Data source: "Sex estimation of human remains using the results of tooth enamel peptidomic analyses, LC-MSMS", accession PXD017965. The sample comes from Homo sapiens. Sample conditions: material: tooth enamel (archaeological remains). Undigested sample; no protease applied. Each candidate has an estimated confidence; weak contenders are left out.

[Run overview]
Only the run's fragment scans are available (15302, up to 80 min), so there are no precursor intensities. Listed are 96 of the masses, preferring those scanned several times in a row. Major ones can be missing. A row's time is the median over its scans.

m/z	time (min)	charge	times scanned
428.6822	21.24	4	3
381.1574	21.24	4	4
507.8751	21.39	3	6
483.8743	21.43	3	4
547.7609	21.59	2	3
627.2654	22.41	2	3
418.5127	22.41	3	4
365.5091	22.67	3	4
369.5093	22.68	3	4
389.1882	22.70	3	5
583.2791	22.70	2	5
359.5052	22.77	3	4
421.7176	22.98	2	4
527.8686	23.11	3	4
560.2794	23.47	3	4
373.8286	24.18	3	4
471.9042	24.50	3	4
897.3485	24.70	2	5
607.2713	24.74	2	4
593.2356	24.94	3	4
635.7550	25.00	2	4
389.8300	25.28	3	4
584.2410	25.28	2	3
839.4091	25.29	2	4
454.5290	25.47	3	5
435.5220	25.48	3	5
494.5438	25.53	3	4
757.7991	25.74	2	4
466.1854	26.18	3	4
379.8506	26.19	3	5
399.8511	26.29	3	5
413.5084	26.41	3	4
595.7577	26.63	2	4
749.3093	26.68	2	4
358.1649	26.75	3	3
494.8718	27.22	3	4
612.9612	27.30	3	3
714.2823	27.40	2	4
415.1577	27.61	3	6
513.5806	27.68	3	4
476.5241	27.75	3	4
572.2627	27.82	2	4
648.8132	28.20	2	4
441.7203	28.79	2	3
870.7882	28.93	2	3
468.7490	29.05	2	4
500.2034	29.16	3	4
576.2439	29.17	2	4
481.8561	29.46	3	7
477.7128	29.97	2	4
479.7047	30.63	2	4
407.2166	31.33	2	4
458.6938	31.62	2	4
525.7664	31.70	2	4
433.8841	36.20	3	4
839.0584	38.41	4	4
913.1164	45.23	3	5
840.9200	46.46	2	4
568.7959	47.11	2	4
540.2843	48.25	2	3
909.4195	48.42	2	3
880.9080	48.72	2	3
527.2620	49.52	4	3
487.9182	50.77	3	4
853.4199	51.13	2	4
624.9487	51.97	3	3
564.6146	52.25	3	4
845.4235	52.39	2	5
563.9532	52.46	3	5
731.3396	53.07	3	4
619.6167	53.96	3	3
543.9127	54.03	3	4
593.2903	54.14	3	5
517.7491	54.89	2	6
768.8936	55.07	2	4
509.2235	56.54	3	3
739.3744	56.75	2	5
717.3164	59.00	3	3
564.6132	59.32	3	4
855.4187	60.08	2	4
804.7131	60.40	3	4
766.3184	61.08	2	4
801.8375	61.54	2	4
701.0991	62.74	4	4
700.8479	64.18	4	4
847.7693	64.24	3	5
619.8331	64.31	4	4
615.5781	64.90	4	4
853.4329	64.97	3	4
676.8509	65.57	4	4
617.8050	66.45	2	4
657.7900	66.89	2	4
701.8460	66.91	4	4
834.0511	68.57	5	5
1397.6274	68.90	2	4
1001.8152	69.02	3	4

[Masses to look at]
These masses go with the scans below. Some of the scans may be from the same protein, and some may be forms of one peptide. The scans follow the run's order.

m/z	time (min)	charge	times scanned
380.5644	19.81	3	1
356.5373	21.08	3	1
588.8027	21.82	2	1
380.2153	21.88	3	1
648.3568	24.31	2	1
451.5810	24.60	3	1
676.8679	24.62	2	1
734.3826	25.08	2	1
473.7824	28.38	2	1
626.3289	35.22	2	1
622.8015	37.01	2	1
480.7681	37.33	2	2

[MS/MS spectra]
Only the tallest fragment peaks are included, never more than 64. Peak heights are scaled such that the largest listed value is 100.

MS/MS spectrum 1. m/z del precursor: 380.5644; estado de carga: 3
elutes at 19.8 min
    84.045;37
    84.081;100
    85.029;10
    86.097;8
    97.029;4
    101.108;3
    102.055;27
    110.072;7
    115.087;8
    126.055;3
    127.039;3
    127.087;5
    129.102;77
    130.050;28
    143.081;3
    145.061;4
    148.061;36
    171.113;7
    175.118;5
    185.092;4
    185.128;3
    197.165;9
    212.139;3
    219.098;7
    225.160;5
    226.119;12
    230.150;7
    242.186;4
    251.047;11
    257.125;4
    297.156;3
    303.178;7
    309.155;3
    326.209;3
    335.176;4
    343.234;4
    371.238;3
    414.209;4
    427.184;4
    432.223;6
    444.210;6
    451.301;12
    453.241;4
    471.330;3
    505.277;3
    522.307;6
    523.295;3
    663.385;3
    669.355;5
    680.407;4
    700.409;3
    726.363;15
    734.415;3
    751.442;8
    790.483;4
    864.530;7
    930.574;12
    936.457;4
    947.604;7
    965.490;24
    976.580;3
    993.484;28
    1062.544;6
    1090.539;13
Candidate: KLTKPKPQAE (98%)
Source protein: Pleiotrophin (PTN, P21246)
Peak annotations:
84.05,immonium E-H2O
84.08,immonium K-NH3
86.10,immonium L/I
101.11,a(1)+
102.06,immonium E
130.05,y(1)-H2O+
148.06,y(1)+
219.10,y(2)+
225.16,b(2)-NH3+
242.19,b(2)+
326.21,b(3)-NH3+
343.23,b(3)+
427.18,y(4)-NH3+
444.21,y(4)+
471.33,b(4)+
669.36,y(6)+

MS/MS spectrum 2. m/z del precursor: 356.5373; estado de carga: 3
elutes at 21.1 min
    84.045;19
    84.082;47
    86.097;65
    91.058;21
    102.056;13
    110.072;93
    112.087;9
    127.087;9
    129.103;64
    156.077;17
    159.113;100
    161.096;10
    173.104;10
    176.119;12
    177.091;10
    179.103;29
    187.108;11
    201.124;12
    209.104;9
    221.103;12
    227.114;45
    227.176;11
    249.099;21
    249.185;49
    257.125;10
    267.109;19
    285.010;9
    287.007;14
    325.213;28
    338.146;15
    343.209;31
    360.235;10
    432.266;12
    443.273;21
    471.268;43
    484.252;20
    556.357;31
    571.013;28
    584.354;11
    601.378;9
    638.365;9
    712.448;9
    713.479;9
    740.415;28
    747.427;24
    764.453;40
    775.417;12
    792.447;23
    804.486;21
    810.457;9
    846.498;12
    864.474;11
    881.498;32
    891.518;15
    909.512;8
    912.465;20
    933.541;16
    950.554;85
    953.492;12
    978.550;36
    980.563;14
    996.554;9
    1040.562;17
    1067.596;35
Candidate: SVRQLKEHA (99%)
Source protein: Alpha-2-HS-glycoprotein (AHSG, P02765)
Peak annotations:
84.05,immonium E-H2O
84.08,immonium K-NH3
86.10,immonium L/I
102.06,immonium E
110.07,immonium H
112.09,immonium R-NH3
159.11,a(2)+
187.11,b(2)+
209.10,y(2)-H2O+
227.11,y(2)+
338.15,y(3)-H2O+
343.21,b(3)+
443.27,a(4)+
471.27,b(4)+
484.25,y(4)+
556.36,a(5)+
584.35,b(5)+
712.45,b(6)+
864.47,y(7)-NH3+
881.50,y(7)+
950.55,a(8)+
978.55,b(8)+
980.56,y(8)+
1067.60,precursor+

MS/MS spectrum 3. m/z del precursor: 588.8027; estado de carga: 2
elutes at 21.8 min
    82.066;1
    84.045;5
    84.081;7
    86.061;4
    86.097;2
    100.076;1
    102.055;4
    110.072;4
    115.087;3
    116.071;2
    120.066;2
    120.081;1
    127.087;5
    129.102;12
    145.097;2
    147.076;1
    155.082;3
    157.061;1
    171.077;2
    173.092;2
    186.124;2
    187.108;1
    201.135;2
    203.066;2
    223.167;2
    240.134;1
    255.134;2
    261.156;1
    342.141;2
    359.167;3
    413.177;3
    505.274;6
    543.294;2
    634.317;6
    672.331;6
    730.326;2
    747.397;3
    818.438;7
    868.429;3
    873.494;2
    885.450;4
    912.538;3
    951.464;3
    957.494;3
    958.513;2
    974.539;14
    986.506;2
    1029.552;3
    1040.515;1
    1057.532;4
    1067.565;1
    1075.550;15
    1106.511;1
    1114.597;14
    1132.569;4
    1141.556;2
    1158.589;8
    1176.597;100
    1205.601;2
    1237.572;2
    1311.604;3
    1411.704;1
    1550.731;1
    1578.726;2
Candidate: SDRAIEGRTAT (99%)
Source protein: Prothrombin (F2, P00734)
Peak annotations:
84.05,immonium E-H2O
86.10,immonium L/I
102.06,y(1)-H2O+
120.07,y(1)+
173.09,y(2)-H2O+
203.07,b(2)+
342.14,b(3)-NH3+
359.17,b(3)+
413.18,b(4)-NH3+
505.27,y(5)+
543.29,b(5)+
634.32,y(6)+
672.33,b(6)+
747.40,y(7)+
818.44,y(8)+
868.43,b(8)-NH3+
885.45,b(8)+
958.51,a(9)+
974.54,y(9)+
986.51,b(9)+
1029.55,a(10)+
1040.52,b(10)-NH3+
1057.53,b(10)+
1176.60,precursor+

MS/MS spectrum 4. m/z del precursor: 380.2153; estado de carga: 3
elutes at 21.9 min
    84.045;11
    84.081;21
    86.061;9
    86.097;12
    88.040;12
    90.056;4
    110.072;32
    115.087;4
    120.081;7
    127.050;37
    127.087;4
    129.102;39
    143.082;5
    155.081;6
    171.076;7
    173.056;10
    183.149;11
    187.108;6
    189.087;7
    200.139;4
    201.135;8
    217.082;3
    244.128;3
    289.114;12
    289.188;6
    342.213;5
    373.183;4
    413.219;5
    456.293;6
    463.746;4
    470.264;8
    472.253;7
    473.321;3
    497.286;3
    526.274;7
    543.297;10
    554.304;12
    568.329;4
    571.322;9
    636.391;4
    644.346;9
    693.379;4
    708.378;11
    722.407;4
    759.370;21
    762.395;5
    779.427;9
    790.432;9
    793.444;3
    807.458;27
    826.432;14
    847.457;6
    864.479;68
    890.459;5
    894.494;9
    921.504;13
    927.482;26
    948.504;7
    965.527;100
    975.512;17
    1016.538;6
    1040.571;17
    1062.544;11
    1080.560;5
Candidate: DTRVVHAAKAA (99%)
Source protein: Alpha-2-HS-glycoprotein (AHSG, P02765)
Peak annotations:
84.08,immonium K-NH3
88.04,a(1)+
90.06,y(1)+
110.07,immonium H
143.08,y(2)-H2O+
189.09,a(2)+
217.08,b(2)+
289.19,y(3)+
342.21,y(4)-H2O+
373.18,b(3)+
472.25,b(4)+
554.30,b(5)-NH3+
568.33,y(6)+
571.32,b(5)+
708.38,b(6)+
762.40,b(7)-NH3+
779.43,b(7)+

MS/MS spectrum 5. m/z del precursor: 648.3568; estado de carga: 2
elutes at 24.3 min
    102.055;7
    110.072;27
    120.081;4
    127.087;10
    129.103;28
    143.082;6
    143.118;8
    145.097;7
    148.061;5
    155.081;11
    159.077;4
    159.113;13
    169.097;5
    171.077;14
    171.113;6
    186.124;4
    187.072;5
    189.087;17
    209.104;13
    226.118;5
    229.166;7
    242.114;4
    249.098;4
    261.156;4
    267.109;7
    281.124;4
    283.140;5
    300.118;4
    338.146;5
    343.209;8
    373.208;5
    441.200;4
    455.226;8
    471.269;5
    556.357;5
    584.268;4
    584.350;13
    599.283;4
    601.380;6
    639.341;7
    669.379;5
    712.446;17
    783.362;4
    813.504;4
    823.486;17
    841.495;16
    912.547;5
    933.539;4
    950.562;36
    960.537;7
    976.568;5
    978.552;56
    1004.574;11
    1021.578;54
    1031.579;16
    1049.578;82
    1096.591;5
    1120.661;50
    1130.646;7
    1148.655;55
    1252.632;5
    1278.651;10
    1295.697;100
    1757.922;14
Against scan 2, the neutral mass is about 228.11 Da heavier. Shared peaks include scan 2's b(3)+, b(4)+, b(5)+, b(6)+ and b(8)+. Shifted by that mass: that scan's y(2)+ to 455.23 (y(4)+ here).
Candidate: SVRQLKEHAVE (99%)
Source protein: Alpha-2-HS-glycoprotein (AHSG, P02765)
Peak annotations:
102.06,immonium E
110.07,immonium H
143.12,AV-CO internal
148.06,y(1)+
159.11,a(2)+
169.10,b(2)-H2O+
171.11,AV internal
209.10,HA internal
249.10,EH-H2O internal
267.11,EH internal
338.15,EHA internal
343.21,b(3)+
455.23,y(4)+
471.27,b(4)+
556.36,a(5)+
584.27,y(5)+
584.35,b(5)+
712.45,b(6)+
823.49,b(7)-H2O+
841.50,b(7)+
960.54,b(8)-H2O+
978.55,b(8)+
1031.58,b(9)-H2O+
1049.58,b(9)+
1120.66,a(10)+
1130.65,b(10)-H2O+
1148.66,b(10)+

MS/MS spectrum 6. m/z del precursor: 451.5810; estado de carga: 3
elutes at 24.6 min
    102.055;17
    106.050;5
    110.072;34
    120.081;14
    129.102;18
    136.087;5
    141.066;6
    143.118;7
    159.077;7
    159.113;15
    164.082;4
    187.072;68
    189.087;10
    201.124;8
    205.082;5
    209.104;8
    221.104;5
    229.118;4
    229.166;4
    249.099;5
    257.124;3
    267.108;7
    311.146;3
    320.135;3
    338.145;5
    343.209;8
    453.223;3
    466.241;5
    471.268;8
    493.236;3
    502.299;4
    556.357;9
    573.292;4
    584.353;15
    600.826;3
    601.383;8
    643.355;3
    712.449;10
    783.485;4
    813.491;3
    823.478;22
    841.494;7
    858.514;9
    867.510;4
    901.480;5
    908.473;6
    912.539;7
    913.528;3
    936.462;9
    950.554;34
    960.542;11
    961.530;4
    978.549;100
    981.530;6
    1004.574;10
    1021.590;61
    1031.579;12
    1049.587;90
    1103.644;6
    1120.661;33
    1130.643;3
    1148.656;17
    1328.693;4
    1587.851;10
Relative to scan 5, this peptide measures about 57.02 Da heavier. The peaks in common include scan 5's b(3)+, b(4)+, b(5)+, b(6)+, b(7)+, b(8)+, b(9)+ and b(10)+. Shifted by that mass: scan 5's y(1)+ to 205.08 (y(2)+ here).
Candidate: SVRQLKEHAVEG (99%)
Source protein: Alpha-2-HS-glycoprotein (AHSG, P02765)
Peak annotations:
102.06,immonium E
110.07,immonium H
159.11,a(2)+
187.07,y(2)-H2O+
201.12,VE-CO internal
205.08,y(2)+
209.10,HA internal
229.12,VE internal
249.10,EH-H2O internal
267.11,EH internal
320.14,EHA-H2O internal
338.15,EHA internal
343.21,b(3)+
466.24,KEHA internal
471.27,b(4)+
556.36,a(5)+
584.35,b(5)+
712.45,b(6)+
813.49,a(7)+
823.48,b(7)-H2O+
841.49,b(7)+
950.55,a(8)+
960.54,b(8)-H2O+
961.53,b(8)-NH3+
978.55,b(8)+
1021.59,a(9)+
1031.58,b(9)-H2O+
1049.59,b(9)+
1120.66,a(10)+
1130.64,b(10)-H2O+
1148.66,b(10)+

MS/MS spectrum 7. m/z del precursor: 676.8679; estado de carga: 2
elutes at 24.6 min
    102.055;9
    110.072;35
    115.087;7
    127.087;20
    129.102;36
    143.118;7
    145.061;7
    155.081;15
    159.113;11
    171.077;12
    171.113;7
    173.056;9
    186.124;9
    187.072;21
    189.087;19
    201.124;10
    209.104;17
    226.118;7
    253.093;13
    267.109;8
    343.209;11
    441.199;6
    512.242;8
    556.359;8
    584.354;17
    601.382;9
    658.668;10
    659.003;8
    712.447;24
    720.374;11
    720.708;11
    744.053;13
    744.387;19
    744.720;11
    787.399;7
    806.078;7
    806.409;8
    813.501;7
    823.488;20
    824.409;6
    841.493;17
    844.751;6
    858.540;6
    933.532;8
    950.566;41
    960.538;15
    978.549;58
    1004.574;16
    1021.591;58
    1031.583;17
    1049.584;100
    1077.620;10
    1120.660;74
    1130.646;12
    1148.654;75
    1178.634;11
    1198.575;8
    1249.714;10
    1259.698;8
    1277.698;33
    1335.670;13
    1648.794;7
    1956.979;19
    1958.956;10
Same neutral mass as scan 6, at another charge and at about the same time. Shared peaks include scan 6's b(3)+, b(5)+, b(6)+, b(7)+, b(8)+, b(9)+ and b(10)+.
Candidate: SVRQLKEHAVEG (99%)
Source protein: Alpha-2-HS-glycoprotein (AHSG, P02765)
Peak annotations:
102.06,immonium E
110.07,immonium H
143.12,AV-CO internal
159.11,a(2)+
171.11,AV internal
187.07,y(2)-H2O+
209.10,HA internal
267.11,EH internal
343.21,b(3)+
512.24,y(5)+
556.36,a(5)+
584.35,b(5)+
712.45,b(6)+
841.49,b(7)+
960.54,b(8)-H2O+
978.55,b(8)+
1021.59,a(9)+
1031.58,b(9)-H2O+
1049.58,b(9)+
1120.66,a(10)+
1130.65,b(10)-H2O+
1148.65,b(10)+
1259.70,b(11)-H2O+
1277.70,b(11)+

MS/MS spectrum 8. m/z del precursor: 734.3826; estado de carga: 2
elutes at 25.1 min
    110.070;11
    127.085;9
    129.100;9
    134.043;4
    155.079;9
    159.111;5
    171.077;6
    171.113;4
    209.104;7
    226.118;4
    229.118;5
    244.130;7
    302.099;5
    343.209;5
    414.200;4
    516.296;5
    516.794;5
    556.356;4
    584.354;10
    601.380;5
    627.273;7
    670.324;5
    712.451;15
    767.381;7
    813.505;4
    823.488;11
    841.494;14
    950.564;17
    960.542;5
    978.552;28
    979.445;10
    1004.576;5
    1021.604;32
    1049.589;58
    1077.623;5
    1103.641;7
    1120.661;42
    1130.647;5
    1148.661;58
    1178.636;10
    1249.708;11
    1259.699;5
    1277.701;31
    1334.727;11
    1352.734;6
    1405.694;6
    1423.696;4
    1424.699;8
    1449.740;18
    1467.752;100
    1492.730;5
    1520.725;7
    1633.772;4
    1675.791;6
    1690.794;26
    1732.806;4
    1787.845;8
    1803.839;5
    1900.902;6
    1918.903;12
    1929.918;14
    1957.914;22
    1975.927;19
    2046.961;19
Relative to scan 7, this peptide measures about 115.03 Da heavier. Shared peaks include that scan's b(3)+, b(5)+, b(6)+, b(7)+, b(8)+, b(9)+, b(10)+ and b(11)+. Moved by the same mass: that scan's y(5)+ to 627.27 (y(6)+ here).
Candidate: SVRQLKEHAVEGD (99%)
Source protein: Alpha-2-HS-glycoprotein (AHSG, P02765)
Peak annotations:
110.07,immonium H
134.04,y(1)+
159.11,a(2)+
302.10,y(3)-H2O+
343.21,b(3)+
516.30,b(9)-H2O++
516.79,b(9)-H2O++ iso1
556.36,a(5)+
584.35,b(5)+
627.27,y(6)+
712.45,b(6)+
823.49,b(7)-H2O+
841.49,b(7)+
960.54,b(8)-H2O+
978.55,b(8)+
1049.59,b(9)+
1120.66,a(10)+
1130.65,b(10)-H2O+
1148.66,b(10)+
1249.71,a(11)+
1259.70,b(11)-H2O+
1277.70,b(11)+
1334.73,b(12)+
1467.75,precursor+

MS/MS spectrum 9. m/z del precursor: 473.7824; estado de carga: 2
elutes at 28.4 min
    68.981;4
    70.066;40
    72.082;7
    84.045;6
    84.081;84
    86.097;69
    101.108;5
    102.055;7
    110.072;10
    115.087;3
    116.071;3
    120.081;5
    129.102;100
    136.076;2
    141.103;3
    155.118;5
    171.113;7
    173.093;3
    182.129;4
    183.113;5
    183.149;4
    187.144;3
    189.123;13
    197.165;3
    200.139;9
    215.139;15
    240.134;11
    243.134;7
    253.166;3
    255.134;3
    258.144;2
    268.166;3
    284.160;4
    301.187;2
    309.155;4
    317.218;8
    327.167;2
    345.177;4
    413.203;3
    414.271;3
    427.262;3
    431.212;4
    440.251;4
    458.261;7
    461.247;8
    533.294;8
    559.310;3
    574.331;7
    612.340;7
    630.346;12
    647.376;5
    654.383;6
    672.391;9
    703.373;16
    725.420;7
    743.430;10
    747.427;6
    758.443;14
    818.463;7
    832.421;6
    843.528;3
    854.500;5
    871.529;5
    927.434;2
Candidate: KATLSEKLG (99%)
Source protein: Alpha-2-HS-glycoprotein (AHSG, P02765)
Peak annotations:
84.05,immonium E-H2O
84.08,immonium K-NH3
86.10,immonium L/I
101.11,a(1)+
102.06,immonium E
171.11,y(2)-H2O+
182.13,b(2)-H2O+
183.11,b(2)-NH3+
189.12,y(2)+
200.14,b(2)+
258.14,y(5)-H2O++
284.16,b(3)-NH3+
301.19,b(3)+
317.22,y(3)+
327.17,SEK-H2O internal
345.18,SEK internal
414.27,b(4)+
427.26,b(8)-H2O++
431.21,TLSE internal
458.26,LSEK internal
533.29,y(5)+
612.34,b(6)-H2O+
630.35,b(6)+
747.43,y(7)+
758.44,b(7)+
818.46,y(8)+
843.53,a(8)+
854.50,b(8)-NH3+
871.53,b(8)+

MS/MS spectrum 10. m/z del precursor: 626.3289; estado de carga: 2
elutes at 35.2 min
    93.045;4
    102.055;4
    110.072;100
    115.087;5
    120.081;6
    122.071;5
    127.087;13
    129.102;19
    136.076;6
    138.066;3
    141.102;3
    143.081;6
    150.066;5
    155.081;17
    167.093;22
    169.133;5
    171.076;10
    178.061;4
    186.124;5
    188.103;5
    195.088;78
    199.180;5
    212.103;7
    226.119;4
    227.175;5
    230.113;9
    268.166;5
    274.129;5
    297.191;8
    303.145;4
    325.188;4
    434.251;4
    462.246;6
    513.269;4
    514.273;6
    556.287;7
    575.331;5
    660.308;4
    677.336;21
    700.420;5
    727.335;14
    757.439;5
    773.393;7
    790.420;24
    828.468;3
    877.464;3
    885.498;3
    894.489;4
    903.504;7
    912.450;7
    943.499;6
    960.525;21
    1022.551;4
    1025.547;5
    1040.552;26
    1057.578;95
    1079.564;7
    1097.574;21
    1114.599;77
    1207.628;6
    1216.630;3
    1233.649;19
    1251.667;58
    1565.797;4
Candidate: HGPGLIYRQPN (90%)
Source protein: Alpha-2-HS-glycoprotein (AHSG, P02765)
Peak annotations:
110.07,immonium H
127.09,GP-CO internal
136.08,immonium Y
155.08,GP internal
167.09,a(2)+
195.09,b(2)+
199.18,LI-CO internal
212.10,y(2)-H2O+
226.12,QP internal
227.18,LI internal
230.11,y(2)+
268.17,PGL internal
274.13,b(3)-H2O+
325.19,GPGL internal
434.25,a(5)+
462.25,b(5)+
514.27,y(4)+
575.33,b(6)+
660.31,y(5)-NH3+
677.34,y(5)+
773.39,y(6)-NH3+
790.42,y(6)+
877.46,b(8)-NH3+
894.49,b(8)+
903.50,y(7)+
943.50,y(8)-NH3+
960.53,y(8)+
1022.55,b(9)+
1040.55,y(9)-NH3+
1057.58,y(9)+
1097.57,y(10)-NH3+
1114.60,y(10)+
1251.67,precursor+

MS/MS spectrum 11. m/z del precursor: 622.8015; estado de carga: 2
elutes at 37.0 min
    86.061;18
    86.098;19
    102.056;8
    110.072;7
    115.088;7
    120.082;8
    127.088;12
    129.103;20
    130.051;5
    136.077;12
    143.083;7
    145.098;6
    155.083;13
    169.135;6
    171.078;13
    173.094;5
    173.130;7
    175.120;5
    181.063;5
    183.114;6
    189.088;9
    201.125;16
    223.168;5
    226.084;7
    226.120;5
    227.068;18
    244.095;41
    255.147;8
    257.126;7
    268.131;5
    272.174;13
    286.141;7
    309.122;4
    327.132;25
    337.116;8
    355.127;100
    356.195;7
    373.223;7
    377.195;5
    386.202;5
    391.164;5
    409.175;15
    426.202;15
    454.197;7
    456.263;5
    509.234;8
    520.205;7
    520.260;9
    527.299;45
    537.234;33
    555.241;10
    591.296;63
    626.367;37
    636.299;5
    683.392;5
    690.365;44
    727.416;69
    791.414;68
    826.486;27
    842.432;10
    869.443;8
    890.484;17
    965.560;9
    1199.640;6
Candidate: [-17.0265]-QDQVTVAM[+15.9949]TPR (99%)
Source protein: Prothrombin (F2, P00734)
Peak annotations:
173.13,VT-CO internal
175.12,y(1)+
183.11,VT-H2O internal
201.13,VT internal
227.07,b(2)+
244.10,DQ internal
255.15,y(2)-NH3+
272.17,y(2)+
327.13,a(3)+
337.12,b(3)-H2O+
355.13,b(3)+
356.20,y(3)-NH3+
373.22,y(3)+
426.20,a(4)+
454.20,b(4)+
456.26,y(4)-CH4SO+
520.26,y(4)+
527.30,y(5)-CH4SO+
537.23,b(5)-H2O+
555.24,b(5)+
591.30,y(5)+
626.37,y(6)-CH4SO+
636.30,b(6)-H2O+
690.37,y(6)+
727.42,y(7)-CH4SO+
791.41,y(7)+
826.49,y(8)-CH4SO+
890.48,y(8)+

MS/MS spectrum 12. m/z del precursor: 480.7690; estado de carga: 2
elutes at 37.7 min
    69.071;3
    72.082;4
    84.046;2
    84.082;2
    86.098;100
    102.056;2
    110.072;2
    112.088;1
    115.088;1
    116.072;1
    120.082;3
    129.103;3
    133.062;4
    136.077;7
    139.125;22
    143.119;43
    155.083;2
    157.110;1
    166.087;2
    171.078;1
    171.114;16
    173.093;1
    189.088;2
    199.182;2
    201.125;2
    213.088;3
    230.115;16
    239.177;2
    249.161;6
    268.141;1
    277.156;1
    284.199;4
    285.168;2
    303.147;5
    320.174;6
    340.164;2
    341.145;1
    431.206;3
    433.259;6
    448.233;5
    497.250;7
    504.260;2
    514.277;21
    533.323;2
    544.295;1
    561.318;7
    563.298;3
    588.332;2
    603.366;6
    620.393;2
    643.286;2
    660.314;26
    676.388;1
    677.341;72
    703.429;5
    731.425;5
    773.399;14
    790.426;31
Against scan 10, the neutral mass is about 291.12 Da lighter. The peaks in common include that scan's y(2)+, y(4)+, y(5)+ and y(6)+. Moved by the same mass: scan 10's b(8)+ to 603.37 (b(5)+ here), b(9)+ to 731.43 (b(6)+ here).
Candidate: GLIYRQPN (99%)
Source protein: Alpha-2-HS-glycoprotein (AHSG, P02765)
Peak annotations:
84.05,immonium Q-NH3
86.10,immonium L/I
112.09,immonium R-NH3
133.06,y(1)+
136.08,immonium Y
143.12,a(2)+
171.11,b(2)+
213.09,y(2)-NH3+
230.12,y(2)+
249.16,IY-CO internal
277.16,IY internal
284.20,b(3)+
285.17,RQ internal
320.17,YR internal
340.16,y(3)-H2O+
341.15,y(3)-NH3+
433.26,IYR internal
448.23,YRQ internal
497.25,y(4)-NH3+
514.28,y(4)+
561.32,IYRQ internal
603.37,b(5)+
660.31,y(5)-NH3+
677.34,y(5)+
703.43,a(6)+
731.43,b(6)+
773.40,y(6)-NH3+
790.43,y(6)+

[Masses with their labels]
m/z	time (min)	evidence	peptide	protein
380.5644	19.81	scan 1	KLTKPKPQAE	PTN
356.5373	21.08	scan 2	SVRQLKEHA	AHSG
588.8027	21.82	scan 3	SDRAIEGRTAT	F2
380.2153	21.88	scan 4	DTRVVHAAKAA	AHSG
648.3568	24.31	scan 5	SVRQLKEHAVE	AHSG
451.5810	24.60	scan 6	SVRQLKEHAVEG	AHSG
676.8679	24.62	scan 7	SVRQLKEHAVEG	AHSG
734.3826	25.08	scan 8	SVRQLKEHAVEGD	AHSG
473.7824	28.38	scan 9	KATLSEKLG	AHSG
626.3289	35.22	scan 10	HGPGLIYRQPN	AHSG
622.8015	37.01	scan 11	[-17.0265]-QDQVTVAM[+15.9949]TPR	F2
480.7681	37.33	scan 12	GLIYRQPN	AHSG

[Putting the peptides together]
- Scans 2, 4, 5, 6, 7, 8, 9, 10 and 12: 8 peptides of Alpha-2-HS-glycoprotein (AHSG, P02765). These scans cover residues 21-31, 101-113, 157-167 and 231-239 of its 367 residues.
- Scans 3 and 11: 2 peptides of Prothrombin (F2, P00734). These scans cover residues 188-198 and 307-317 of its 622 residues.